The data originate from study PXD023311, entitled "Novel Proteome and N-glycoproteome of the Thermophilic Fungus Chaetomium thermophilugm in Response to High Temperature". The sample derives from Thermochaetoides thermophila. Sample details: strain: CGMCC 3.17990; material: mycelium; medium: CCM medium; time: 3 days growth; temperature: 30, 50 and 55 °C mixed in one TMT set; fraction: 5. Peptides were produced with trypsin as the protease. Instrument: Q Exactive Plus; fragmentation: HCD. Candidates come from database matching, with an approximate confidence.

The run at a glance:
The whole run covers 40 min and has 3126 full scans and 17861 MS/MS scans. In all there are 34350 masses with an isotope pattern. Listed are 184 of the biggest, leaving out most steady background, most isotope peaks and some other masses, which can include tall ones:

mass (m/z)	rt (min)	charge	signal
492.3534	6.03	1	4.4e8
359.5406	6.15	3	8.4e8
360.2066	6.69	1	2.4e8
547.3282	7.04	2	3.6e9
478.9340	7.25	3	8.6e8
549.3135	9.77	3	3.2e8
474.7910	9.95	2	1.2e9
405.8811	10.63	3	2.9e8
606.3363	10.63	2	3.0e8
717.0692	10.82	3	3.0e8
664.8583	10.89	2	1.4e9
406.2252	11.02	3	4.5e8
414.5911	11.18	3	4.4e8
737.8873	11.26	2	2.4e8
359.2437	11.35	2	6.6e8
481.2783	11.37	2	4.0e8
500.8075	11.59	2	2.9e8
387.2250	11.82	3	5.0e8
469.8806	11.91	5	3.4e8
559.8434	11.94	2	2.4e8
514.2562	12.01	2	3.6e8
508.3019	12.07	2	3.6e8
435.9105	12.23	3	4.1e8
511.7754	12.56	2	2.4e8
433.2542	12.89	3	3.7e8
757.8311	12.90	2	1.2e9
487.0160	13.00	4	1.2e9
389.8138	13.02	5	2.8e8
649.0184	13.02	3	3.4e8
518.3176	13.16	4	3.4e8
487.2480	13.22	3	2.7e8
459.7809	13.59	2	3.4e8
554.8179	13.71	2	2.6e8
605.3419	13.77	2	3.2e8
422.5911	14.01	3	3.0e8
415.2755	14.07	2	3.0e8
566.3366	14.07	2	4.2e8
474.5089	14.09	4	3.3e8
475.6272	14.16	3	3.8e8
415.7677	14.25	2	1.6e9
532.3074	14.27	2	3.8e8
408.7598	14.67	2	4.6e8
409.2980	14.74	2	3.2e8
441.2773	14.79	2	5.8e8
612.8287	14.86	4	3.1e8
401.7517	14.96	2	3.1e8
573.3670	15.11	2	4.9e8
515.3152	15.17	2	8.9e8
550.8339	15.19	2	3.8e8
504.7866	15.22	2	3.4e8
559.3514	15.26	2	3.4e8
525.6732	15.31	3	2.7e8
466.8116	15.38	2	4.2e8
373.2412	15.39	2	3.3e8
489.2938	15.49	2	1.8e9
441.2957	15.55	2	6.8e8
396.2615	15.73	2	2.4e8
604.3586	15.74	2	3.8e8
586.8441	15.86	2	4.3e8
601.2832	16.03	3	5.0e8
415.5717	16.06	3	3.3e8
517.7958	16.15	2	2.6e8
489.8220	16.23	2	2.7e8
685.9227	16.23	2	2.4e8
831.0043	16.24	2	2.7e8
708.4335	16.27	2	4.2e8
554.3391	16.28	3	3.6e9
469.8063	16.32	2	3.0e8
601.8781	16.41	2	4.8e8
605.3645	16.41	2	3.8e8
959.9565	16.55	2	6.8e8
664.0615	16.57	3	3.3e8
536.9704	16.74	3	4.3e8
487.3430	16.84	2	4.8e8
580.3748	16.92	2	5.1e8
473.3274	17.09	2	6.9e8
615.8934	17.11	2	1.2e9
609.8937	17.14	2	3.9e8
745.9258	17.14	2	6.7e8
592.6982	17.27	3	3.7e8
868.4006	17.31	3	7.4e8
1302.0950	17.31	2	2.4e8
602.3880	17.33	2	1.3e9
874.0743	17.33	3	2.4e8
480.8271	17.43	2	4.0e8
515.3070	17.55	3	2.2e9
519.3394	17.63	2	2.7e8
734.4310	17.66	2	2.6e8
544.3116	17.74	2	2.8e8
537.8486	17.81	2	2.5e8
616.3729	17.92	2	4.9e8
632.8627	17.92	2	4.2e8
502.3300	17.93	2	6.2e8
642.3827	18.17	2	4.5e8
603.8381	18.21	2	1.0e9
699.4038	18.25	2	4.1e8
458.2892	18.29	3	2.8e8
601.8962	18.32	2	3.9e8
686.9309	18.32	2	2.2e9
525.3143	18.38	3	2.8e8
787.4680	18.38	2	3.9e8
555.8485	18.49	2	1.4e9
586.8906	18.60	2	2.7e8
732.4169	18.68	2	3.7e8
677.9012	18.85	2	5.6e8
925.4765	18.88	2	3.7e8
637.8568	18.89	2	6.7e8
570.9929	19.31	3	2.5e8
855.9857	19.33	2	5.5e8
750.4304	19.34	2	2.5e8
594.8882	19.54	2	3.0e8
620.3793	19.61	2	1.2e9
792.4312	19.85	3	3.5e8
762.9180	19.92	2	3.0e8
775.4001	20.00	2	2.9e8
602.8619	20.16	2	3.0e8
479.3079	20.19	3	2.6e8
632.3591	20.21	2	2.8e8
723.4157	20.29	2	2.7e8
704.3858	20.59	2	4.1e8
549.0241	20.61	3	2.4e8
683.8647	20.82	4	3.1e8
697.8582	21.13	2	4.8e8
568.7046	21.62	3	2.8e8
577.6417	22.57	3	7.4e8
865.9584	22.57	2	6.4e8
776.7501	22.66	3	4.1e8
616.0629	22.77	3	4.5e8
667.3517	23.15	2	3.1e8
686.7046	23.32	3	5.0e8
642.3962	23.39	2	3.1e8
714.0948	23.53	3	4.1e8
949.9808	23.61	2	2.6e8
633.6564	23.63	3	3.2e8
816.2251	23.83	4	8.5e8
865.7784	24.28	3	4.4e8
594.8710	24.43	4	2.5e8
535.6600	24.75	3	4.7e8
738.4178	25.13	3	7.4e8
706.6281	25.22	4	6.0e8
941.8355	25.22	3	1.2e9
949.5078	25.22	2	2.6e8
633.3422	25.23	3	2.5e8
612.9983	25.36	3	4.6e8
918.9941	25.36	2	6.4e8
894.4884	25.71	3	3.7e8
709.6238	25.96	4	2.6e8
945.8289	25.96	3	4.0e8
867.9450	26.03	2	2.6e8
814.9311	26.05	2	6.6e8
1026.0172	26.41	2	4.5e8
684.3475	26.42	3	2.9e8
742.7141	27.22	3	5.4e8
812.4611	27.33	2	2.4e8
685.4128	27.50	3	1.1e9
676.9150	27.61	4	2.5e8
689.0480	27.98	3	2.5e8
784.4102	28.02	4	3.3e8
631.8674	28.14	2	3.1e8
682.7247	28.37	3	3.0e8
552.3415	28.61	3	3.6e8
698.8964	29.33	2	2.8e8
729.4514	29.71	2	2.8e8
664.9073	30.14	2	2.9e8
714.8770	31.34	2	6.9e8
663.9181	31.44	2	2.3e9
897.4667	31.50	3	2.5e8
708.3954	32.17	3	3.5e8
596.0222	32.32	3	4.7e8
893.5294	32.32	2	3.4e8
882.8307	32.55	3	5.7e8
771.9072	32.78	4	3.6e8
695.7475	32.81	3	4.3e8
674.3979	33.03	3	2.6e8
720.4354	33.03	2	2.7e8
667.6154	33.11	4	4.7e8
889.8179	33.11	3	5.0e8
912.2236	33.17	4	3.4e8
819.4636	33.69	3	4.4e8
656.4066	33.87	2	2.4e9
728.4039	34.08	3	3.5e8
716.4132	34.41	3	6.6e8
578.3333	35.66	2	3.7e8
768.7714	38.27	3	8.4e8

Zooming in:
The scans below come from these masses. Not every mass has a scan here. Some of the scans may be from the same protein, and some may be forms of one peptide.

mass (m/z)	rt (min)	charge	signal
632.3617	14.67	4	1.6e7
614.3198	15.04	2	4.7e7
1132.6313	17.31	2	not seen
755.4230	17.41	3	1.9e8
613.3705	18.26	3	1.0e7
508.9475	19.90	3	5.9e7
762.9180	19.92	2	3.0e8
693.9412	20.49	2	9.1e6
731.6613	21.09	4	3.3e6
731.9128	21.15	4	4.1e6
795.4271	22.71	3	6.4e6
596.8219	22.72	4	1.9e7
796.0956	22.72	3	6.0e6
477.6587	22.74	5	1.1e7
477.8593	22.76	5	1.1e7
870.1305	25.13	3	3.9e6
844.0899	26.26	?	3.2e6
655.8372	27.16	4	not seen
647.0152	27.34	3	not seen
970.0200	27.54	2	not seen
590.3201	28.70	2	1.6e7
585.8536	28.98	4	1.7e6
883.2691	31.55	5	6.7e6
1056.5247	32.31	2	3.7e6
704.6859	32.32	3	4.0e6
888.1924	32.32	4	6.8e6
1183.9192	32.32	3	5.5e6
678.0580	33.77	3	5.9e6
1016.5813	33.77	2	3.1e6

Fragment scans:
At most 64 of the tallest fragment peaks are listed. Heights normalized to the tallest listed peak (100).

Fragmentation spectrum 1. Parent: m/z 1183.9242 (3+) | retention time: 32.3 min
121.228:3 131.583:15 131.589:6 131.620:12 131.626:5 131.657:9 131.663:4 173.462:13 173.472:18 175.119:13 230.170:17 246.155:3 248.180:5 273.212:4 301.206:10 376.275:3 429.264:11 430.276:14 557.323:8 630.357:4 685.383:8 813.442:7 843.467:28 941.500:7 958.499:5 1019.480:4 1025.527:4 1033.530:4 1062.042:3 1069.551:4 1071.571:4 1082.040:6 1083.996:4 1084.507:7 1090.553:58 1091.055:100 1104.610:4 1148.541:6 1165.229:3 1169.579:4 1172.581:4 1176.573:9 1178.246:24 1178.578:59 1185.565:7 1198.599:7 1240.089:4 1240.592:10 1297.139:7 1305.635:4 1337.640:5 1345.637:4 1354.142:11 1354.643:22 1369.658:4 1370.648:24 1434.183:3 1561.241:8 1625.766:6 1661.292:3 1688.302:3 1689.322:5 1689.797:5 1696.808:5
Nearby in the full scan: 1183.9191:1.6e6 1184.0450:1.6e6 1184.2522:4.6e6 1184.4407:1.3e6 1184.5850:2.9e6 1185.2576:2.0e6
Plausible peptides: {"[TMT6plex]-AQQQQQQEGDGGPGNREEQALLDNVAEALAR": 0.99}
From: Acyltransferase-like protein (CTHT_0068410, G0SH23, Chaetomium thermophilum)
Peak assignments: y_21^2 isotope 1091.055; parent-NH3^3 isotope 1178.578; y_21^2 1090.553; y_8 843.467; parent-NH3^3 1178.246; b_10 1370.648; b_23^2 isotope 1354.643; cleaved tag 230.170; y_4 430.276; y_1 175.119; b_2 429.264; b_23^2 1354.142; b_21^2 isotope 1240.592; b_1 301.206; y_23^2 1176.573; b_4 685.383; b_3 557.323; y_29^2 1561.241; b_8 1198.599; b_18^2 isotope 1084.507; b_6 941.500; b_5 813.442; y_21-NH3^2 1082.040; y_9 958.499; y_10 1071.571; b_18^2 1083.996; y_19^2 1033.530; a_1 273.212; b_23-NH3^2 1345.637; b_7 1069.551; y_6 630.357; b_17^2 1019.480; b_21^2 1240.089; y_20^2 1062.042; b_30^2 1688.302; y_2 246.155

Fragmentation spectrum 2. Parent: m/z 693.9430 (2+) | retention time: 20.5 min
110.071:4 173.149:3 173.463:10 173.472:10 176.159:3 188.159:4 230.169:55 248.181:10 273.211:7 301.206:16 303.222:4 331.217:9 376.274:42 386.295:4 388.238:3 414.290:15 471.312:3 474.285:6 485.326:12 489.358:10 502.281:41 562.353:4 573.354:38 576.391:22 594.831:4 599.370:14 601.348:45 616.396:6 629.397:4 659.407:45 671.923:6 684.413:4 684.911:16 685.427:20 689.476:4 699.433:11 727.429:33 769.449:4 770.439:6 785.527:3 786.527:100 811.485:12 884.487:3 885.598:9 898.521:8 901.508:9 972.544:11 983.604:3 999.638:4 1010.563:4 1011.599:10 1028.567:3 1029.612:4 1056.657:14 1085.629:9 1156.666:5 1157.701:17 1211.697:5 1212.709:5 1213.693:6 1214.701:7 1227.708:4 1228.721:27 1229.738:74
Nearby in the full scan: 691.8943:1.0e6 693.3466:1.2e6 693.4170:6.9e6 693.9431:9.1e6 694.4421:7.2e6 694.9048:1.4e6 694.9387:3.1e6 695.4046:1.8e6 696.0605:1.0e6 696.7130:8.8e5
Plausible peptides: {"[TMT6plex]-TGNVPISLK[TMT6plex]": 0.90}
From: MYND-type domain-containing protein (CTHT_0018760, G0S2W8, Chaetomium thermophilum)
Peak assignments: y_5 786.527; cleaved tag 230.169; b_4 601.348; y_1 376.274; b_3 502.281; a_4 573.354; y_3 576.391; parent-NH3^2 685.427; y_8 1056.657; b_6 811.485; y_2 489.358; b_8 1011.599; b_1 331.217; y_6 885.598; b_7 898.521; a_3 474.285; y_7 999.638; y_4 689.476; a_1 303.222; b_2 388.238; a_8 983.604
Likely also present: [TMT6plex]-ALANQPWK[TMT6plex], 2+, precursor 693.42. Ions: b_2 414.290; b_3 485.326; y_2 562.353; b_4 599.370; y_3 659.407; b_5 727.429; y_5 901.508; y_6 972.544; b_7 1010.563; y_7 1085.629

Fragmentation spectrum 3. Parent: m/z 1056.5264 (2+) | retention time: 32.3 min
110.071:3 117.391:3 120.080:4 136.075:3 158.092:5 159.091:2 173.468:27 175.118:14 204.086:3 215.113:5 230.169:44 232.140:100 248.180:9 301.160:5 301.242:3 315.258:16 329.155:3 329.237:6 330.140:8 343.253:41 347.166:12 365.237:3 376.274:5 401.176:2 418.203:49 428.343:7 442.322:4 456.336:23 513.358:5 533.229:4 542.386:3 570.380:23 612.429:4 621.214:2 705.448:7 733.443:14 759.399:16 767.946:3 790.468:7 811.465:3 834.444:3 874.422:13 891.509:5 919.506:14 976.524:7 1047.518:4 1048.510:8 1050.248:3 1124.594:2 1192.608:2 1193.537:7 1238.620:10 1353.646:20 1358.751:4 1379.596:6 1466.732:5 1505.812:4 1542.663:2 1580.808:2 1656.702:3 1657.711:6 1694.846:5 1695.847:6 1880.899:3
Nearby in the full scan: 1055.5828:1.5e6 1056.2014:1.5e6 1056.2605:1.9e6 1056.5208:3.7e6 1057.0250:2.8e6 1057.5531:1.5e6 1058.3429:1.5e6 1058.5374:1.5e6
Plausible peptides: {"[TMT6plex]-LINYGEGFDDIIDAN[Deamidated]GR": 0.99}
From: General negative regulator of transcription subunit 1 (CTHT_0042750, G0SAL9, Chaetomium thermophilum)
Peak assignments: y_2 232.140; y_4 418.203; cleaved tag 230.169; b_1 343.253; b_2 456.336; b_3 570.380; b_10 1353.646; y_7 759.399; a_1 315.258; b_4 733.443; y_1 175.118; b_6 919.506; y_8 874.422; y_3 347.166; b_9 1238.620; y_3-NH3 330.140; a_4 705.448; b_7 976.524; y_11 1193.537; a_2 428.343; b_5 790.468; y_13 1379.596; b_13 isotope 1695.847; y_15 isotope 1657.711; y_2-NH3 215.113; b_13 1694.846; b_11 1466.732; a_6 891.509; y_1-NH3 158.092; imm. F 120.080; y_5 533.229; parent-H2O^2 1047.518; y_15 1656.702; y_3-H2O 329.155; imm. Y 136.075; a_3 542.386; b_15 1880.899; y_4-NH3 401.176; y_14 1542.663

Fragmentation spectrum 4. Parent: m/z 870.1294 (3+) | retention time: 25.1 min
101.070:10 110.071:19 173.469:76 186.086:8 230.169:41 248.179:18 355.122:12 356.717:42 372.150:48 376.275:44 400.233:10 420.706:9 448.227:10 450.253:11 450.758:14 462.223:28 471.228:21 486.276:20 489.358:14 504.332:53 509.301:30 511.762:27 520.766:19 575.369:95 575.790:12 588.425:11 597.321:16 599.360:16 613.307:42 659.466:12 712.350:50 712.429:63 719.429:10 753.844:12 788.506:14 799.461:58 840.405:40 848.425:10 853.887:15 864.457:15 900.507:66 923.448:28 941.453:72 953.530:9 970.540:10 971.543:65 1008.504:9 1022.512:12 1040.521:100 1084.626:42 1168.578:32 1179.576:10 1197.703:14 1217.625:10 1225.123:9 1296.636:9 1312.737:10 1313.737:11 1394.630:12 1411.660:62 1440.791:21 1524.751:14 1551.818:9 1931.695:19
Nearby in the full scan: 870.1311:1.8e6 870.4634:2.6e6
Plausible peptides: {"[TMT6plex]-GYFDQTVQGADILATSHAQK[TMT6plex]": 0.99}
From: Dienelactone hydrolase domain-containing protein (CTHT_0013300, G0S1E4, Chaetomium thermophilum)
Peak assignments: b_7 1040.521; y_3 575.369; b_6 941.453; y_6 900.507; y_7 971.543; y_4 712.429; b_11 1411.660; y_5 799.461; y_2 504.332; b_4 712.350; internal QGAD 372.150; y_1 376.275; y_4^2 356.717; y_8 1084.626; cleaved tag 230.169; b_5 840.405; b_8 1168.578; b_6-H2O 923.448; y_12 1440.791; y_7^2 486.276; imm. H 110.071; b_3 597.321; y_9^2 599.360; parent-NH3^3 864.457; y_6^2 450.758; y_9 1197.703; b_12 1524.751; b_11-NH3 1394.630; b_7-H2O 1022.512; b_2 450.253; y_10 isotope 1313.737; y_10 1312.737; imm. Q 101.070; y_5^2 400.233; b_10 1296.636; b_17-H2O^2 1008.504; y_7-H2O 953.530; y_13-NH3 1551.818; internal QG 186.086

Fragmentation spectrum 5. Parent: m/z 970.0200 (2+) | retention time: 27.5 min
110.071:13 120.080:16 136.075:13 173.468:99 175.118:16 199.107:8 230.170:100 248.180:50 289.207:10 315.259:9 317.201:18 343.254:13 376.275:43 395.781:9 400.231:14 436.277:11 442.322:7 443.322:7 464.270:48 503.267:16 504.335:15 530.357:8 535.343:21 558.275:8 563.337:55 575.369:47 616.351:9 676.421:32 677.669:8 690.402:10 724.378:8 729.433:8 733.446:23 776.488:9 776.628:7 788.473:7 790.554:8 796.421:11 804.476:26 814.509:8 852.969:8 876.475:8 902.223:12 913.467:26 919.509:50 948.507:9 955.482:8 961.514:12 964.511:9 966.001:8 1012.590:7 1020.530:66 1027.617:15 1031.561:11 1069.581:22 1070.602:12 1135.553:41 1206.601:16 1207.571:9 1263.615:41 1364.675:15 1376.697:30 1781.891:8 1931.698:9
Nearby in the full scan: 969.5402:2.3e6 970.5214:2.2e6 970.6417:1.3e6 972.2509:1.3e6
Plausible peptides: {"[TMT6plex]-SFVLGAN[Deamidated]GSWDAQK[TMT6plex]": 0.99}
From: glycogenin glucosyltransferase (CTHT_0028360, G0S7J4, Chaetomium thermophilum)
Peak assignments: cleaved tag 230.170; y_7 1020.530; b_3 563.337; b_7 919.509; b_2 464.270; y_3 575.369; y_1 376.275; y_8 1135.553; y_10 1263.615; b_4 676.421; y_11 1376.697; b_6 804.476; b_5 733.446; a_3 535.343; b_1 317.201; y_9 1206.601; imm. F 120.080; b_11 1364.675; y_2 504.335; parent-NH3^2 961.514; a_2 436.277; a_1 289.207; y_4 690.402; a_6 776.488; y_5 876.475

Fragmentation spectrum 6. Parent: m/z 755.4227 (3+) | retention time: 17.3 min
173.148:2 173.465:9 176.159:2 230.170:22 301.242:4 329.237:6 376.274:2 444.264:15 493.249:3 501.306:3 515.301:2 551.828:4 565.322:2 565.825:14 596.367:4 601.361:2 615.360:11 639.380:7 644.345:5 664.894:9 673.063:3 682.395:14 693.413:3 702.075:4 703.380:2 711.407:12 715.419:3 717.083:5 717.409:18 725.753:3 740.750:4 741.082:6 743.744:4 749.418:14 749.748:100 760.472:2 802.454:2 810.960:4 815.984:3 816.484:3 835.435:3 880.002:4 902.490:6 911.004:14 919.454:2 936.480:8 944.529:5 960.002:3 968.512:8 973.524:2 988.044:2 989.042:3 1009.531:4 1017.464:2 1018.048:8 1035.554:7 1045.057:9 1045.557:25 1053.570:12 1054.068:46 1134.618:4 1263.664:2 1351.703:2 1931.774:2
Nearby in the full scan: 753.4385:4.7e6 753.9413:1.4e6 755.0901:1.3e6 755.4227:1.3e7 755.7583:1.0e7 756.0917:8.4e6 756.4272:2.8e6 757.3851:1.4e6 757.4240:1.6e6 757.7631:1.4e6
Plausible peptides: {"[TMT6plex]-VDAEK[TMT6plex]EVVTK[TMT6plex]EESN": 0.99}
From: Major facilitator superfamily (MFS) profile domain-containing protein (CTHT_0057310, G0SCI1, Chaetomium thermophilum)
Peak assignments: parent-NH3^3 749.748; cleaved tag 230.170; b_2 444.264; y_12^2 911.004; parent-H2O^3 749.418; b_6^2 565.825; b_7^2 615.360; b_8^2 664.894; y_6 936.480; y_13^2 968.512; y_7 1035.554; y_12-NH3^2 902.490; b_1 329.237; b_4 644.345; y_10^2 810.960; y_8 1134.618; a_1 301.242; b_5^2 501.306; b_9^2 715.419; y_13-NH3^2 960.002; y_5 835.435; b_3 515.301; y_6-NH3 919.454; y_10-NH3^2 802.454; internal K[TMT6plex]EES 703.380; y_9 1263.664

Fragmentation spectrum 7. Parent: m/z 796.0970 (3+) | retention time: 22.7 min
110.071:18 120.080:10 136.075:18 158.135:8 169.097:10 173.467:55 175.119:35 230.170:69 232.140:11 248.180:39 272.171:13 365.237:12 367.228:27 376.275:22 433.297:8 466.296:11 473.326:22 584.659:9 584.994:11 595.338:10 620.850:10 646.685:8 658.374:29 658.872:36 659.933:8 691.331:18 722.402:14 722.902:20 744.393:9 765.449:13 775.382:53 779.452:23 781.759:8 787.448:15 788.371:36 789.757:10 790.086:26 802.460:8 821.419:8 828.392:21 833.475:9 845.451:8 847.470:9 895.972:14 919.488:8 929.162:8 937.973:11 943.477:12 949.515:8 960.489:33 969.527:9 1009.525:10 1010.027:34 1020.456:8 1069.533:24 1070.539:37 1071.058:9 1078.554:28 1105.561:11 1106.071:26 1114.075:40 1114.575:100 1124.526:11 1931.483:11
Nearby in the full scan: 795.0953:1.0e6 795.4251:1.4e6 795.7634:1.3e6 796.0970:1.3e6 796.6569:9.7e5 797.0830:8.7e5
Plausible peptides: {"[TMT6plex]-HVETFK[TMT6plex]DQIHGWMAAR picked at isotope +2": 0.99}
From: Dienelactone hydrolase domain-containing protein (CTHT_0013300, G0S1E4, Chaetomium thermophilum)
Peak assignments: cleaved tag 230.170; y_9 isotope 1070.539; b_7^2 isotope 658.872; y_1 175.119; y_15^2 isotope 1010.027; b_7^2 658.374; b_1 367.228; parent-NH3^3 isotope 790.086; y_9 1069.533; y_7 828.392; b_8^2 isotope 722.902; y_6 691.331; imm. H 110.071; b_8^2 722.402; b_2 466.296; b_3 595.338; parent-NH3^3 789.757; imm. F 120.080; y_15^2 1009.525; b_10^2 847.470

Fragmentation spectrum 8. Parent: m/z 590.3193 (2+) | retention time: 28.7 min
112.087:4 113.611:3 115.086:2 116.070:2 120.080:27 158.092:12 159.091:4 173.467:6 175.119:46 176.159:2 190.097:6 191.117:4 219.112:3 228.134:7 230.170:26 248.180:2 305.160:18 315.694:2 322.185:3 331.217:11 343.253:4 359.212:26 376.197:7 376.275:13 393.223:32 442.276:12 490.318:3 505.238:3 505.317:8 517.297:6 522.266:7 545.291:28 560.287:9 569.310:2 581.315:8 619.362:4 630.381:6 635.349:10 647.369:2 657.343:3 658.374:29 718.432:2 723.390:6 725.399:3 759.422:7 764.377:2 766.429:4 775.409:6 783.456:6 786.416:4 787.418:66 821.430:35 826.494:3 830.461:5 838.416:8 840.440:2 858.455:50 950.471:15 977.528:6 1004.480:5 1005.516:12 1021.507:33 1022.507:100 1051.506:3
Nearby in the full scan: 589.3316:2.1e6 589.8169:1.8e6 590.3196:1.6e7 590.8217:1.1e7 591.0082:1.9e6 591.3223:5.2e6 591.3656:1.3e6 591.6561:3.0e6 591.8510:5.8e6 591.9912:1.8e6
Plausible peptides: {"[TMT6plex]-EWIEAFR": 0.99}
From: MYND-type domain-containing protein (CTHT_0018760, G0S2W8, Chaetomium thermophilum)
Peak assignments: b_4 787.418; b_5 858.455; y_1 175.119; y_6 821.430; y_3 393.223; b_3 658.374; b_2 545.291; imm. F 120.080; b_1 359.212; cleaved tag 230.170; y_2-NH3 305.160; b_6 1005.516; y_1-NH3 158.092; a_1 331.217; y_5 635.349; parent-H2O^2 581.315; y_3-NH3 376.197; y_4 522.266; a_4 759.422; a_6 977.528; a_2 517.297; a_3 630.381; a_5 830.461; internal AF-CO 191.117; imm. R-NH3 112.087; imm. W 159.091; internal AF 219.112; y_2 322.185; y_4-NH3 505.238; b_5-H2O 840.440

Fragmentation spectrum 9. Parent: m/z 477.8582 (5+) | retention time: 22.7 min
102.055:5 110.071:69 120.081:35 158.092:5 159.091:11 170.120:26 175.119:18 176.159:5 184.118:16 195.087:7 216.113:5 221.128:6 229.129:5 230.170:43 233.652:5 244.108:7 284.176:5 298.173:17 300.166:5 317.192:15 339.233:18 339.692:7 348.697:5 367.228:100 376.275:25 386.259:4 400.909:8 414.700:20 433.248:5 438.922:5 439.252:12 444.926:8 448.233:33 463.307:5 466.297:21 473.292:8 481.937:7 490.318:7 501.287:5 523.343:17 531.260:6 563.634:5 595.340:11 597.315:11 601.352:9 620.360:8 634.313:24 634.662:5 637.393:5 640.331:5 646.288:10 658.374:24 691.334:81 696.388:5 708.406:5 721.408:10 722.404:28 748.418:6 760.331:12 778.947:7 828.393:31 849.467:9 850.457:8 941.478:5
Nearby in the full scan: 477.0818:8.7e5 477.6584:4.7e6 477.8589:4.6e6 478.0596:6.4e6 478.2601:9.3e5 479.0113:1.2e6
Plausible peptides: {"[TMT6plex]-HVETFK[TMT6plex]DQIHGWMAAR picked at isotope +1": 0.99}
From: Dienelactone hydrolase domain-containing protein (CTHT_0013300, G0S1E4, Chaetomium thermophilum)
Peak assignments: b_1 367.228; y_6 691.334; imm. H 110.071; cleaved tag 230.170; imm. F 120.081; y_4 448.233; y_7 828.393; b_8^2 722.404; y_5 634.313; b_7^2 658.374; b_2 466.297; y_7^2 414.700; y_1 175.119; a_1 339.233; b_3^2 298.173; b_1^2 184.118; y_3 317.192; b_7^3 439.252; b_3 595.340; y_13^3 597.315; imm. W 159.091; internal TFK[TMT6plex]D 721.408; internal K[TMT6plex]DQ 601.352; b_6^3 400.909; internal K[TMT6plex]D 473.292; internal FK[TMT6plex]D 620.360; internal GW 244.108; internal HG 195.087; b_4-H2O^2 339.692; b_8^3 481.937; b_9^2 778.947; internal FK[TMT6plex]DQ 748.418; b_4^2 348.697; b_4 696.388; y_8 941.478; y_1-NH3 158.092; imm. E 102.055; y_3-NH3 300.166; y_14^3 640.331; y_12^3 563.634; b_2^2 233.652; y_2-NH3 229.129; internal GW-CO 216.113

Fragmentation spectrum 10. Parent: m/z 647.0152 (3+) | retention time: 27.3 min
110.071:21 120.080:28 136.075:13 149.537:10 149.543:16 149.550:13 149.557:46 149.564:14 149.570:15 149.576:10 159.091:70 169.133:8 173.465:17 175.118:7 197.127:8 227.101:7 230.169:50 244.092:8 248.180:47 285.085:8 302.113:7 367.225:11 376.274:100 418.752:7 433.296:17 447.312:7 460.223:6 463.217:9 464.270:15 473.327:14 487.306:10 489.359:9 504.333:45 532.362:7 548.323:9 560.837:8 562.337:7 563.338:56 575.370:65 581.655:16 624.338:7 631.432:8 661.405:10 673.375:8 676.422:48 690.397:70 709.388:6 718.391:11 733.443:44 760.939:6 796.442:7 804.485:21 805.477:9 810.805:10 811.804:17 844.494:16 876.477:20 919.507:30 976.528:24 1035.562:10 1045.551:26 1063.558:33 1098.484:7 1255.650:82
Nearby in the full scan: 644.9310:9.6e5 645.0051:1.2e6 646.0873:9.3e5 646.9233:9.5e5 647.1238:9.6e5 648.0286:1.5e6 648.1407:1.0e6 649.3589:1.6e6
The same neutral mass as scan 5, in a different charge state and at about the same time. Recurring here: scan 5's b_5, b_6, b_7, y_1, y_2, y_3, y_4 and y_5.
Plausible peptides: {"[TMT6plex]-SFVLGAN[Deamidated]GSWDAQK[TMT6plex]": 0.99}
From: glycogenin glucosyltransferase (CTHT_0028360, G0S7J4, Chaetomium thermophilum)
Peak assignments: y_1 376.274; y_4 690.397; imm. W 159.091; y_3 575.370; b_3 563.338; cleaved tag 230.169; b_4 676.422; y_2 504.333; b_5 733.443; b_9 1063.558; b_7 919.507; imm. F 120.080; b_9-H2O 1045.551; b_8 976.528; b_6 804.485; y_5 876.477; b_2 464.270; y_2-NH3 487.306; a_9 1035.562; y_4-NH3 673.375; internal GAN[Deamidated] 244.092; internal WD 302.113

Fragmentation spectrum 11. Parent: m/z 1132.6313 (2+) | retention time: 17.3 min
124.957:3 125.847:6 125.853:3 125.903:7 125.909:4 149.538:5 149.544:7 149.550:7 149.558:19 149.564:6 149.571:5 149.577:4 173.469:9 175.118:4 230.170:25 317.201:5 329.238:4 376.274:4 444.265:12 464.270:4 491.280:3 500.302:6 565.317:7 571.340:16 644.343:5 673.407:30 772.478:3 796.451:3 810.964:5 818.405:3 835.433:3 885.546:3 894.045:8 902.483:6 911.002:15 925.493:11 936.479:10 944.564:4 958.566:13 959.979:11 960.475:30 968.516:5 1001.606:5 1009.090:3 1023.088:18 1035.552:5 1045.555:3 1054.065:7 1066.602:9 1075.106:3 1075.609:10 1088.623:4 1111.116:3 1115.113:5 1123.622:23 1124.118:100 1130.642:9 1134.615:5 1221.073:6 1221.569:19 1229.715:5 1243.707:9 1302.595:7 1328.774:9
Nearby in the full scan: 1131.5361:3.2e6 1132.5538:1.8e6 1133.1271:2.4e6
The same neutral mass as scan 6, at another charge and at about the same time. The peaks in common include that scan's b_4, y_5, y_6, y_7, y_8, y_10^2, y_12^2 and y_13^2.
Plausible peptides: {"[TMT6plex]-VDAEK[TMT6plex]EVVTK[TMT6plex]EESN": 0.99}
From: Major facilitator superfamily (MFS) profile domain-containing protein (CTHT_0057310, G0SCI1, Chaetomium thermophilum)
Peak assignments: parent-NH3^2 1124.118; cleaved tag 230.170; parent-H2O^2 1123.622; b_12^2 1023.088; y_12^2 911.002; b_11^2 958.566; b_2 444.265; y_6 936.479; b_8 1328.774; b_6 1130.642; b_13^2 1066.602; b_10^2 894.045; y_12-NH3^2 902.483; b_7 1229.715; b_4 644.343; y_10^2 810.964; y_7 1035.552; b_5 1001.606; y_8 1134.615; y_13^2 968.516; b_1 329.238; y_5 835.433; y_5-NH3 818.405

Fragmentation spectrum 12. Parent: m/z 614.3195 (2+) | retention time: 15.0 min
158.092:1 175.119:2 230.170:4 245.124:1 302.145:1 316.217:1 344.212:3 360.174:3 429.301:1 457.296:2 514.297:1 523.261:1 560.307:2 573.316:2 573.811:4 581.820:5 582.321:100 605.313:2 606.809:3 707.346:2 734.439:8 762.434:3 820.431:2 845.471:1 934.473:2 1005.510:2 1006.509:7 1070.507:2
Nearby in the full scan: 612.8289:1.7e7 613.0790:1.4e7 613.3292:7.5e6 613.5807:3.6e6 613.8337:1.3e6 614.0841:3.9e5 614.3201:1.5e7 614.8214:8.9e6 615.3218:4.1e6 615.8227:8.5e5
Plausible peptides: {"[TMT6plex]-NLGTFM[Oxidation]GSR": 0.90}
From: Major facilitator superfamily (MFS) profile domain-containing protein (CTHT_0057310, G0SCI1, Chaetomium thermophilum)
Peak assignments: parent-CH4SO^2 582.321; a_5 734.439; cleaved tag 230.170; b_5 762.434; b_1 344.212; y_1 175.119; y_7-CH4SO 707.346; y_8-CH4SO 820.431; b_2 457.296; parent-H2O^2 605.313; y_3-NH3 302.145; a_2 429.301; b_6-CH4SO 845.471; a_1 316.217; y_2-NH3 245.124; y_1-NH3 158.092

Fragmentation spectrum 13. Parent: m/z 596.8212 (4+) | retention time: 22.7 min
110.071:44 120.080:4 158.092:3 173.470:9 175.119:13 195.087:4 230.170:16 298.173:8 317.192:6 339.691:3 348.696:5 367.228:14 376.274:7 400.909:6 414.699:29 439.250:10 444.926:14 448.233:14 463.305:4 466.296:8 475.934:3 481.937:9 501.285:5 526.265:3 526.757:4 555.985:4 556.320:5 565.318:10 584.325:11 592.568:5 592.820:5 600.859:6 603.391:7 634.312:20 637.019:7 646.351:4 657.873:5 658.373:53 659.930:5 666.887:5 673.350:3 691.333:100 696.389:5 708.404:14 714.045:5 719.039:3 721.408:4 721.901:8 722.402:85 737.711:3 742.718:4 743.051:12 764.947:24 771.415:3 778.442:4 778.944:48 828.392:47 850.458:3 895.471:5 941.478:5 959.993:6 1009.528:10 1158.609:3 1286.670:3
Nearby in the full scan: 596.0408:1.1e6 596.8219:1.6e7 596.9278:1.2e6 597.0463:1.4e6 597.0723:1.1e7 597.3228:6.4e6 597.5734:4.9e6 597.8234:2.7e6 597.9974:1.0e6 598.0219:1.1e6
Plausible peptides: {"[TMT6plex]-HVETFK[TMT6plex]DQIHGWMAAR": 0.99}
From: Dienelactone hydrolase domain-containing protein (CTHT_0013300, G0S1E4, Chaetomium thermophilum)
Peak assignments: y_6 691.333; b_8^2 722.402; b_7^2 658.373; b_9^2 778.944; y_7 828.392; imm. H 110.071; y_7^2 414.699; y_5 634.312; cleaved tag 230.170; b_1 367.228; y_4 448.233; y_1 175.119; b_11^3 584.325; b_7^3 439.250; b_10^3 565.318; y_15^2 1009.528; b_8^3 481.937; b_2 466.296; b_3^2 298.173; b_6^2 600.859; b_6^3 400.909; y_14^2 959.993; y_3 317.192; b_4 696.389; b_4^2 348.696; parent-NH3^4 592.568; parent-NH3^4 isotope 592.820; y_8 941.478; y_13^2 895.471; internal HG 195.087; b_12^3 646.351; internal TFK[TMT6plex]D 721.408; y_9-NH3^2 526.757; imm. F 120.080; y_1-NH3 158.092; b_4-H2O^2 339.691; y_11^2 771.415; y_15^3 673.350

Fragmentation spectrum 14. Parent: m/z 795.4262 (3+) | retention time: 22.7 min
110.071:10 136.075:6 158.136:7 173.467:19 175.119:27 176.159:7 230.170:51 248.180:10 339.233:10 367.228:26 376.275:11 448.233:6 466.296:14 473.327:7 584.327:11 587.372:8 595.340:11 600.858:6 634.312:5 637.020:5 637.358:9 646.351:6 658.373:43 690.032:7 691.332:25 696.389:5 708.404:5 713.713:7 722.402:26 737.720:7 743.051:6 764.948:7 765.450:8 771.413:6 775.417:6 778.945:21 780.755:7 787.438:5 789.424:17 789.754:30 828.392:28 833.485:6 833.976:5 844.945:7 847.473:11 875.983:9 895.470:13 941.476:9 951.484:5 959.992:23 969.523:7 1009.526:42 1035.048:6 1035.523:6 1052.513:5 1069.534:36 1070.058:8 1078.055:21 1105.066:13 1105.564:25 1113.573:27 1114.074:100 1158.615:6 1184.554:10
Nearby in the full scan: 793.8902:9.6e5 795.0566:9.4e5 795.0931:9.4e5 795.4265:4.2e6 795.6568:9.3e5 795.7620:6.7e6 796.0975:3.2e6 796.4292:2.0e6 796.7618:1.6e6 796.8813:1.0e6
The same neutral mass as scan 13, in a different charge state and at about the same time. Recurring here: scan 13's y_5, y_6, y_7, y_8, y_11^2, y_13^2, y_14^2 and y_15^2.
Plausible peptides: {"[TMT6plex]-HVETFK[TMT6plex]DQIHGWMAAR": 0.99}
From: Dienelactone hydrolase domain-containing protein (CTHT_0013300, G0S1E4, Chaetomium thermophilum)
Peak assignments: cleaved tag 230.170; b_7^2 658.373; y_15^2 1009.526; y_9 1069.534; parent-NH3^3 789.754; y_7 828.392; y_1 175.119; b_1 367.228; b_8^2 722.402; y_6 691.332; y_14^2 959.992; b_9^2 778.945; parent-H2O^3 789.424; b_2 466.296; y_13^2 895.470; b_10^2 847.473; b_3 595.340; imm. H 110.071; a_1 339.233; y_10 1184.554; y_8 941.476; b_11^2 875.983; b_14^2 1070.058; y_12^2 844.945; b_6^2 600.858; y_11^2 771.413; y_4 448.233; y_9-NH3 1052.513; b_4 696.389; y_5 634.312; y_14-NH3^2 951.484

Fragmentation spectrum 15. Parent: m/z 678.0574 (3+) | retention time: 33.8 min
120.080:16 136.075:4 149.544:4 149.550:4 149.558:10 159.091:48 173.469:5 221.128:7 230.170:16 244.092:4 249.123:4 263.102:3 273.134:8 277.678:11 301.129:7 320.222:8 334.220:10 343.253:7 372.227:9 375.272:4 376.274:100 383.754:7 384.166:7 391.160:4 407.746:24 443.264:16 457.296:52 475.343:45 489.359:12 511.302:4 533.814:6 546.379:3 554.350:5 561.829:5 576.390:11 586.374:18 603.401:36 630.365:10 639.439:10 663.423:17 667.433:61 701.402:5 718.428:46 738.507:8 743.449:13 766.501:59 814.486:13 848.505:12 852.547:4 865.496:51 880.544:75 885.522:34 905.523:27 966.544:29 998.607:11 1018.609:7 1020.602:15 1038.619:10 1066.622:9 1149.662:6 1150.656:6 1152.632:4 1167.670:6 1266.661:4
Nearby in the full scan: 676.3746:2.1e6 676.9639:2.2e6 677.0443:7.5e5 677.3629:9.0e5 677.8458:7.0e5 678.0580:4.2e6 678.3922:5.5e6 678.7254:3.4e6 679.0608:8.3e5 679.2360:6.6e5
Plausible peptides: {"[TMT6plex]-INPLVNWTFDQVK[TMT6plex]": 0.99}
From: phosphoadenylyl-sulfate reductase (thioredoxin) (CTHT_0012230, G0S138, Chaetomium thermophilum)
Peak assignments: y_1 376.274; b_6 880.544; b_4 667.433; b_5 766.501; b_2 457.296; y_5 865.496; imm. W 159.091; y_4 718.428; y_2 475.343; y_3 603.401; y_6 966.544; y_3-NH3 586.374; cleaved tag 230.170; imm. F 120.080; a_4 639.439; b_7 1066.622; a_5 738.507; internal NW-CO 273.134; internal TF-CO 221.128; internal NW 301.129; b_1 343.253; b_8-H2O isotope 1150.656; b_8-H2O 1149.662; b_8 1167.670; y_4-NH3 701.402; b_3 554.350; internal DQ 244.092; y_8 1266.661; a_6 852.547; internal TF 249.123; y_7 1152.632; internal FDQ 391.160; internal FD 263.102

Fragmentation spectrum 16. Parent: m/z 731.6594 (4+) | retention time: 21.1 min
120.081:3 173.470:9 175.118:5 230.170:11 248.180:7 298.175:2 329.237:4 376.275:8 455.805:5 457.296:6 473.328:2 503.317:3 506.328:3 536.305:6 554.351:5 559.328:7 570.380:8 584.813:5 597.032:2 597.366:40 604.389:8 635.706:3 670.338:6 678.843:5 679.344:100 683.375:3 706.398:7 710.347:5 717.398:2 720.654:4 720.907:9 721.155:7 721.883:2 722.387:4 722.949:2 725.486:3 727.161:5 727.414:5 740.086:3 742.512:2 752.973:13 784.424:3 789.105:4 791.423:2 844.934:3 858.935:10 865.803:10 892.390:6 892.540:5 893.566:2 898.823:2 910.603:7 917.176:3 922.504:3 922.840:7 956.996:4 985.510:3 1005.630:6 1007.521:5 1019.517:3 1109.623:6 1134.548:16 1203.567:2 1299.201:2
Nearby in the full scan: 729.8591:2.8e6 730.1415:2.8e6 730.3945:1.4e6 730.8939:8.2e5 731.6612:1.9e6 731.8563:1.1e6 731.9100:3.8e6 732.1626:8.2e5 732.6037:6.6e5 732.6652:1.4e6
Plausible peptides: {"[TMT6plex]-VTEFPSEDERPSLPVTPAPIK[TMT6plex]R": 0.99}
From: glycogenin glucosyltransferase (CTHT_0028360, G0S7J4, Chaetomium thermophilum)
Peak assignments: y_14^3 597.366; b_8 1134.548; y_12^2 752.973; cleaved tag 230.170; y_21^3 865.803; b_13^2 858.935; y_9^2 604.389; b_4 706.398; y_6 910.603; b_3 559.328; y_18^2 1109.623; b_10^2 710.347; y_6^2 455.805; b_16^2 1007.521; y_13^3 554.351; y_1 175.118; parent-H2O^4 727.161; parent-H2O^4 isotope 727.414; b_15^2 956.996; y_19^3 789.105; b_1 329.237; y_15^3 635.706; b_7 1019.517; y_18^3 740.086; y_4-NH3 725.486; imm. F 120.081; b_21^3 917.176; y_7^2 506.328; y_4 742.512; internal PSL 298.175

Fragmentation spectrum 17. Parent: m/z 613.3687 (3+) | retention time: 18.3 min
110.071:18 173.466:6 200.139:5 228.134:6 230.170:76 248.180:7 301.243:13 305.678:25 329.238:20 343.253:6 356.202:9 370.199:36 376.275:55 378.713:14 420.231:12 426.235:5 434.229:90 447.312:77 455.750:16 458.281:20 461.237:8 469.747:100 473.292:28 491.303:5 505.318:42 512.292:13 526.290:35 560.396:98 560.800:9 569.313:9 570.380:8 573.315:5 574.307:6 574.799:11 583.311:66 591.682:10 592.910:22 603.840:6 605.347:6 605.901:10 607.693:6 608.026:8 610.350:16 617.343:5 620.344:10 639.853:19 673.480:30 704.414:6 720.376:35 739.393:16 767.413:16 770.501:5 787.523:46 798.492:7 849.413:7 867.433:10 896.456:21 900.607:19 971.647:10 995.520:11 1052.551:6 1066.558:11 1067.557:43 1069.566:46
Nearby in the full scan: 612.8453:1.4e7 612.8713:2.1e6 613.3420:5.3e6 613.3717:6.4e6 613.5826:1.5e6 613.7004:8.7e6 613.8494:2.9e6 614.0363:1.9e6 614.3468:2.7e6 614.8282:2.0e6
Plausible peptides: {"DK[TMT6plex]HEQALNILAK[TMT6plex]": 0.95}
From: Major facilitator superfamily (MFS) profile domain-containing protein (CTHT_0057310, G0SCI1, Chaetomium thermophilum)
Peak assignments: b_6^2 469.747; y_3 560.396; b_5^2 434.229; y_2 447.312; cleaved tag 230.170; b_8^2 583.311; y_1 376.275; y_5 787.523; b_4^2 370.199; b_7^2 526.290; y_4 673.480; b_2 473.292; b_3^2 305.678; y_6 900.607; b_9^2 639.853; imm. H 110.071; b_3 610.350; b_4 739.393; b_8-NH3^2 574.799; y_7 971.647; parent-NH3^3 isotope 608.026; b_6-NH3^2 461.237; parent-NH3^3 607.693; internal LN 228.134; b_8-H2O^2 574.307; internal LN-CO 200.139; y_5-NH3 770.501

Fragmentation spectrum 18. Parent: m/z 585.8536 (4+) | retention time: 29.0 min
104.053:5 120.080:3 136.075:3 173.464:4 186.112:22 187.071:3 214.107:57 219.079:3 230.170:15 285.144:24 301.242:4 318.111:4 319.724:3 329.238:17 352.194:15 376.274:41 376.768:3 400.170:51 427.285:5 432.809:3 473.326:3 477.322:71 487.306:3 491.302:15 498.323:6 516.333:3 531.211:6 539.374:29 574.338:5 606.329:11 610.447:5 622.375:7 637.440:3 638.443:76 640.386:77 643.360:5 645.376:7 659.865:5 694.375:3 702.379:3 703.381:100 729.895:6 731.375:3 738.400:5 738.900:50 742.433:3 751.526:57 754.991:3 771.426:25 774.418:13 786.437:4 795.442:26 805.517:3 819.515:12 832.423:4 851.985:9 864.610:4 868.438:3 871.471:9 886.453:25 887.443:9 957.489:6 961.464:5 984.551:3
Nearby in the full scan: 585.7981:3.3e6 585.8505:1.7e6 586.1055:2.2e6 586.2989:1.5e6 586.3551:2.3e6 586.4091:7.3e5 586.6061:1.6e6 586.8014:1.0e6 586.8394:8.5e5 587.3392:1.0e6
Plausible peptides: {"[TMT6plex]-VPLVLLASK[TMT6plex]EEPDDK[TMT6plex]": 0.99}
From: Dienelactone hydrolase domain-containing protein (CTHT_0013300, G0S1E4, Chaetomium thermophilum)
Peak assignments: y_4 703.381; b_4 638.443; b_5 751.526; y_9^2 738.900; y_1 376.274; b_3 539.374; y_10^2 795.442; b_1 329.238; cleaved tag 230.170; y_4^2 352.194; y_2 491.302; b_11^2 819.515; y_3 606.329; y_11^2 851.985; internal ASK[TMT6plex]E 645.376; internal ASK[TMT6plex]-H2O 498.323; y_9-H2O^2 729.895; a_4 610.447; internal SK[TMT6plex]E 574.338; y_6 961.464; y_7^2 659.865; y_10-H2O^2 786.437; b_6 864.610; a_1 301.242; y_5 832.423; internal ASK[TMT6plex] 516.333; b_10^2 754.991; internal K[TMT6plex]E 487.306; y_8-H2O^2 694.375

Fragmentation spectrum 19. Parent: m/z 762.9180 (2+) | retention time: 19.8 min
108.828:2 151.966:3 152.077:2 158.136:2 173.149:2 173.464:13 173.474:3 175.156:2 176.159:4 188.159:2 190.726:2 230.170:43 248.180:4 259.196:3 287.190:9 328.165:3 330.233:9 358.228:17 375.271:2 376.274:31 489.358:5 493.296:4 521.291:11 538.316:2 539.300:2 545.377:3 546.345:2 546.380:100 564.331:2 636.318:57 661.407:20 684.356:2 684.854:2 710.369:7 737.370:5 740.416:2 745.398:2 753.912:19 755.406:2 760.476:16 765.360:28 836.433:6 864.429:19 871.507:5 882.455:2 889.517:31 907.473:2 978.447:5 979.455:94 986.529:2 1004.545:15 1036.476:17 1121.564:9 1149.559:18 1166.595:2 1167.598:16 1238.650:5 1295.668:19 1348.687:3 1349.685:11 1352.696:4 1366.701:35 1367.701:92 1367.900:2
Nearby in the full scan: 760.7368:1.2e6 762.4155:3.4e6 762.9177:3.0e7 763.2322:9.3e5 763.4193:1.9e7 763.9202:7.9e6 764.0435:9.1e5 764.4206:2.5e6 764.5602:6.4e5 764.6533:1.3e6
Plausible peptides: {"[TMT6plex]-GAYDEVDGLK[TMT6plex]": 0.99}
From: Dienelactone hydrolase domain-containing protein (CTHT_0013300, G0S1E4, Chaetomium thermophilum)
Peak assignments: y_3 546.380; b_7 979.455; b_4 636.318; cleaved tag 230.170; y_1 376.274; y_6 889.517; b_5 765.360; y_4 661.407; parent-H2O^2 753.912; b_6 864.429; b_9 1149.559; b_2 358.228; b_8 1036.476; y_5 760.476; y_8 1167.598; y_7 1004.545; b_3 521.291; b_1 287.190; a_9 1121.564; a_2 330.233; a_6 836.433; a_5 737.370; y_9 1238.650; y_2 489.358; y_6-H2O 871.507; a_3 493.296; a_1 259.196; y_7-H2O 986.529

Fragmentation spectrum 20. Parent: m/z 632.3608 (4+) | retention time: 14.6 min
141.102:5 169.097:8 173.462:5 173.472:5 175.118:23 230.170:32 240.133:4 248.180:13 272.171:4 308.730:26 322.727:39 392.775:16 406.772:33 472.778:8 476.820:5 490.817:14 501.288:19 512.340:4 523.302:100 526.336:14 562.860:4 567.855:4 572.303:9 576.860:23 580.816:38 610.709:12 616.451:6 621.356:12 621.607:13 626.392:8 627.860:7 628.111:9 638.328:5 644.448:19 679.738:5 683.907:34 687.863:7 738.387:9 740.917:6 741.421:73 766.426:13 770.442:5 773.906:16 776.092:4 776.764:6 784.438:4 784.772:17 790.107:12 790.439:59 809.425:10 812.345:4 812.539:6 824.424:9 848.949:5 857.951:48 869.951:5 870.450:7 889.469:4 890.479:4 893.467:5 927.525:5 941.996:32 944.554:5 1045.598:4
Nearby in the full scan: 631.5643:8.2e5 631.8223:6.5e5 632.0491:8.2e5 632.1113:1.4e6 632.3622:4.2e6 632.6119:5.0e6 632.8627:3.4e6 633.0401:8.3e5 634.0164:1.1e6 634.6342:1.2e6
Plausible peptides: not identified

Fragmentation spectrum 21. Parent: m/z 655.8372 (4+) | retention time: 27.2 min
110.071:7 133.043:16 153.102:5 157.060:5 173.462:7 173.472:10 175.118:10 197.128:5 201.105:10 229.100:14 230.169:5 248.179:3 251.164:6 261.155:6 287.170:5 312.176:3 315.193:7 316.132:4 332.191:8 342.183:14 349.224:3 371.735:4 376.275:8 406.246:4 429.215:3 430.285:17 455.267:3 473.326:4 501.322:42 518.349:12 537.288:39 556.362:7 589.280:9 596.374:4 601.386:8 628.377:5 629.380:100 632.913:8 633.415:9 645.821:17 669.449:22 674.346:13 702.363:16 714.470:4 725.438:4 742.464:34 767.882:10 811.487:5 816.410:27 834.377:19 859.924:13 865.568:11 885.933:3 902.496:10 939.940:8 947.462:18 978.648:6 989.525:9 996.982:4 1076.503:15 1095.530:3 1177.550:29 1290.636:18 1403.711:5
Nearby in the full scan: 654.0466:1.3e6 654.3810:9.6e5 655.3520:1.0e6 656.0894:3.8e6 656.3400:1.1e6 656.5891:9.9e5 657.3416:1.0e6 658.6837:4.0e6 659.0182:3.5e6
Plausible peptides: {"[TMT6plex]-SLAQIC[Carbamidomethyl]SPMLLTELC[Carbamidomethyl]HPQHR": 0.99}
From: Major facilitator superfamily (MFS) profile domain-containing protein (CTHT_0057310, G0SCI1, Chaetomium thermophilum)
Peak assignments: b_4 629.380; b_3 501.322; y_4 537.288; b_5 742.464; y_9 1177.550; y_13^2 816.410; y_6 834.377; y_10 1290.636; y_7 947.462; y_10^2 645.821; b_2 430.285; imm. C(cam) 133.043; y_11^2 702.363; y_8 1076.503; internal PM 229.100; internal PML 342.183; y_5 674.346; y_14^2 859.924; y_1 175.118; y_12^2 767.882; b_6 902.496; internal PM-CO 201.105; y_9^2 589.280; b_7 989.525; a_4 601.386; y_15^2 939.940; imm. H 110.071; y_11 1403.711; cleaved tag 230.169; b_5-NH3 725.438; a_5 714.470; a_3 473.326; internal SPM 316.132; internal SPML 429.215; internal PMLL 455.267; y_2 312.176

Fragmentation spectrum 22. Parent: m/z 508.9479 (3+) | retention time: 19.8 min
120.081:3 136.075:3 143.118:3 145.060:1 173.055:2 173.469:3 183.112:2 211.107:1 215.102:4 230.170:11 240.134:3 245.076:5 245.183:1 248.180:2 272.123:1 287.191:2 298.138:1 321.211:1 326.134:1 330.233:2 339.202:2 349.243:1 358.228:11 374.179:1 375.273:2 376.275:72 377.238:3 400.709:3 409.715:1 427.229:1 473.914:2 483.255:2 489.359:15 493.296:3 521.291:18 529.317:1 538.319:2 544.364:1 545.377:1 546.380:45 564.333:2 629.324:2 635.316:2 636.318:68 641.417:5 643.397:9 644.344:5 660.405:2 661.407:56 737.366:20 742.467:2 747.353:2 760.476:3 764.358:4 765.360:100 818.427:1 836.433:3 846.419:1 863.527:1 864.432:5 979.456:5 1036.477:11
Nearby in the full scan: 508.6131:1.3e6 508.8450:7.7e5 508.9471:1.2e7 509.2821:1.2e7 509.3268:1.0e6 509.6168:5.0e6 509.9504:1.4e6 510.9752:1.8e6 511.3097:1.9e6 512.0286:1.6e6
The same neutral mass as scan 19, in a different charge state and at about the same time. The peaks in common include scan 19's b_6, b_7, b_8, y_1, y_2, y_3, y_4 and y_5.
Plausible peptides: {"[TMT6plex]-GAYDEVDGLK[TMT6plex]": 0.99}
From: Dienelactone hydrolase domain-containing protein (CTHT_0013300, G0S1E4, Chaetomium thermophilum)
Peak assignments: b_5 765.360; y_1 376.275; b_4 636.318; y_4 661.407; y_3 546.380; a_5 737.366; b_3 521.291; y_2 489.359; cleaved tag 230.170; b_2 358.228; b_8 1036.477; y_4-H2O 643.397; b_6 864.432; b_7 979.456; internal DE 245.076; internal VD 215.102; y_5 760.476; imm. Y 136.075; a_3 493.296; a_6 836.433; a_2 330.233; b_5-H2O 747.353; internal DG 173.055; y_5-H2O 742.467; b_1 287.191; y_2^2 245.183; internal VDG 272.123; internal DG-CO 145.060; b_6-H2O 846.419

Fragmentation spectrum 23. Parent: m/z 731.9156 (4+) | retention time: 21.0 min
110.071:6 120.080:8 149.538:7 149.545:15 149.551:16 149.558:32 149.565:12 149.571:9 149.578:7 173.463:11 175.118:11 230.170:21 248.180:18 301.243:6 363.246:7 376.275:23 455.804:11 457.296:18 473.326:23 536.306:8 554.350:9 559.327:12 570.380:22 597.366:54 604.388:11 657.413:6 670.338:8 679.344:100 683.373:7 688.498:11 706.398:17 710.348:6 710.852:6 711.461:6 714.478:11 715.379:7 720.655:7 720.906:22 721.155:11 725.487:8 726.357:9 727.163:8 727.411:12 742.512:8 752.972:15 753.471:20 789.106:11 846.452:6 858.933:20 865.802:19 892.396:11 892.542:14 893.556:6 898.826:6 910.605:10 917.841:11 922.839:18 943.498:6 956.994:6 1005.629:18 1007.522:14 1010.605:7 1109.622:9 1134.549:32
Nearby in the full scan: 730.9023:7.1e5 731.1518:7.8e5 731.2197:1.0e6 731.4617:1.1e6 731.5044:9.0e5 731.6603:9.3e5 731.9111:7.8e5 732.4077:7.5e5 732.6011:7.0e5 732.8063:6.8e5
Plausible peptides: {"[TMT6plex]-VTEFPSEDERPSLPVTPAPIK[TMT6plex]R picked at isotope +1": 0.99}
From: glycogenin glucosyltransferase (CTHT_0028360, G0S7J4, Chaetomium thermophilum)
Peak assignments: y_14^3 597.366; b_8 1134.549; cleaved tag 230.170; y_12^2 isotope 753.471; b_13^2 858.933; y_21^3 865.802; b_4 706.398; y_12^2 752.972; b_16^2 1007.522; parent-NH3^4 727.411; b_3 559.327; y_6^2 455.804; y_9^2 604.388; y_1 175.118; y_19^3 789.106; y_6 910.605; y_13^3 554.350; y_18^2 1109.622; parent-H2O^4 727.163; imm. F 120.080; y_4 742.512; y_4-NH3 725.487; y_4-NH3^2 363.246; a_1 301.243; b_10^2 isotope 710.852; b_10^2 710.348; b_15^2 956.994

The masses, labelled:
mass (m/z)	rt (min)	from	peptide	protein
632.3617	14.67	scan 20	unknown	-
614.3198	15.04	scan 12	[TMT6plex]-NLGTFM[Oxidation]GSR	Major facilitator superfamily (MFS) profile domain-containing protein (G0SCI1)
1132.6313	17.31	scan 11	[TMT6plex]-VDAEK[TMT6plex]EVVTK[TMT6plex]EESN	Major facilitator superfamily (MFS) profile domain-containing protein (G0SCI1)
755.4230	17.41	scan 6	[TMT6plex]-VDAEK[TMT6plex]EVVTK[TMT6plex]EESN	Major facilitator superfamily (MFS) profile domain-containing protein (G0SCI1)
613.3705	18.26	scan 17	DK[TMT6plex]HEQALNILAK[TMT6plex]	Major facilitator superfamily (MFS) profile domain-containing protein (G0SCI1)
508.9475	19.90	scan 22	[TMT6plex]-GAYDEVDGLK[TMT6plex]	Dienelactone hydrolase domain-containing protein (G0S1E4)
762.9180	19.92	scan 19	[TMT6plex]-GAYDEVDGLK[TMT6plex]	Dienelactone hydrolase domain-containing protein (G0S1E4)
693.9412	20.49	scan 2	[TMT6plex]-TGNVPISLK[TMT6plex]	MYND-type domain-containing protein (G0S2W8)
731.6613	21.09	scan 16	[TMT6plex]-VTEFPSEDERPSLPVTPAPIK[TMT6plex]R	glycogenin glucosyltransferase (G0S7J4)
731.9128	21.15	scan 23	[TMT6plex]-VTEFPSEDERPSLPVTPAPIK[TMT6plex]R picked at isotope +1	glycogenin glucosyltransferase (G0S7J4)
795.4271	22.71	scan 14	[TMT6plex]-HVETFK[TMT6plex]DQIHGWMAAR	Dienelactone hydrolase domain-containing protein (G0S1E4)
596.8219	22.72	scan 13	[TMT6plex]-HVETFK[TMT6plex]DQIHGWMAAR	Dienelactone hydrolase domain-containing protein (G0S1E4)
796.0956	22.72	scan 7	[TMT6plex]-HVETFK[TMT6plex]DQIHGWMAAR picked at isotope +2	Dienelactone hydrolase domain-containing protein (G0S1E4)
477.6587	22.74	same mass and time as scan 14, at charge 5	[TMT6plex]-HVETFK[TMT6plex]DQIHGWMAAR	Dienelactone hydrolase domain-containing protein (G0S1E4)
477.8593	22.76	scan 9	[TMT6plex]-HVETFK[TMT6plex]DQIHGWMAAR picked at isotope +1	Dienelactone hydrolase domain-containing protein (G0S1E4)
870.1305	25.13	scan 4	[TMT6plex]-GYFDQTVQGADILATSHAQK[TMT6plex]	Dienelactone hydrolase domain-containing protein (G0S1E4)
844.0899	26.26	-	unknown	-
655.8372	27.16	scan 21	[TMT6plex]-SLAQIC[Carbamidomethyl]SPMLLTELC[Carbamidomethyl]HPQHR	Major facilitator superfamily (MFS) profile domain-containing protein (G0SCI1)
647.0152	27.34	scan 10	[TMT6plex]-SFVLGAN[Deamidated]GSWDAQK[TMT6plex]	glycogenin glucosyltransferase (G0S7J4)
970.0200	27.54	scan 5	[TMT6plex]-SFVLGAN[Deamidated]GSWDAQK[TMT6plex]	glycogenin glucosyltransferase (G0S7J4)
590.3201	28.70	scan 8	[TMT6plex]-EWIEAFR	MYND-type domain-containing protein (G0S2W8)
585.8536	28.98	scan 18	[TMT6plex]-VPLVLLASK[TMT6plex]EEPDDK[TMT6plex]	Dienelactone hydrolase domain-containing protein (G0S1E4)
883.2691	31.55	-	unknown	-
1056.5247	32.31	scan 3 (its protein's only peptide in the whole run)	[TMT6plex]-LINYGEGFDDIIDAN[Deamidated]GR	General negative regulator of transcription subunit 1 (G0SAL9) (rests on one peptide)
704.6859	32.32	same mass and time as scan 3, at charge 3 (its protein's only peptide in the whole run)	[TMT6plex]-LINYGEGFDDIIDAN[Deamidated]GR	General negative regulator of transcription subunit 1 (G0SAL9) (rests on one peptide)
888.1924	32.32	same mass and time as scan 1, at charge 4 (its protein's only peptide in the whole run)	[TMT6plex]-AQQQQQQEGDGGPGNREEQALLDNVAEALAR	Acyltransferase-like protein (G0SH23) (rests on one peptide)
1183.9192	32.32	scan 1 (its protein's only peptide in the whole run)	[TMT6plex]-AQQQQQQEGDGGPGNREEQALLDNVAEALAR	Acyltransferase-like protein (G0SH23) (rests on one peptide)
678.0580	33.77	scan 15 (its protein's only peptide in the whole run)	[TMT6plex]-INPLVNWTFDQVK[TMT6plex]	phosphoadenylyl-sulfate reductase (thioredoxin) (G0S138) (rests on one peptide)
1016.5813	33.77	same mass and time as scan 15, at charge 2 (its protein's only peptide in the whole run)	[TMT6plex]-INPLVNWTFDQVK[TMT6plex]	phosphoadenylyl-sulfate reductase (thioredoxin) (G0S138) (rests on one peptide)

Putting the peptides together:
- Scans 2 and 8: 2 peptides of MYND-type domain-containing protein (CTHT_0018760, G0S2W8, Chaetomium thermophilum). These scans cover residues 293-299 and 1102-1110 of its 1298 residues.
- Scans 4, 7, 9, 13, 14, 18, 19 and 22: 4 peptides of Dienelactone hydrolase domain-containing protein (CTHT_0013300, G0S1E4, Chaetomium thermophilum). These scans cover residues 115-124, 145-164, 271-285 and 299-314 of its 347 residues.
- Scans 5, 10, 16 and 23: 2 peptides of glycogenin glucosyltransferase (CTHT_0028360, G0S7J4, Chaetomium thermophilum). These scans cover residues 280-293 and 484-505 of its 682 residues.
- Scans 6, 11, 12, 17 and 21: 4 peptides of Major facilitator superfamily (MFS) profile domain-containing protein (CTHT_0057310, G0SCI1, Chaetomium thermophilum). These scans cover residues 126-134, 142-161, 227-238 and 499-512 of its 512 residues.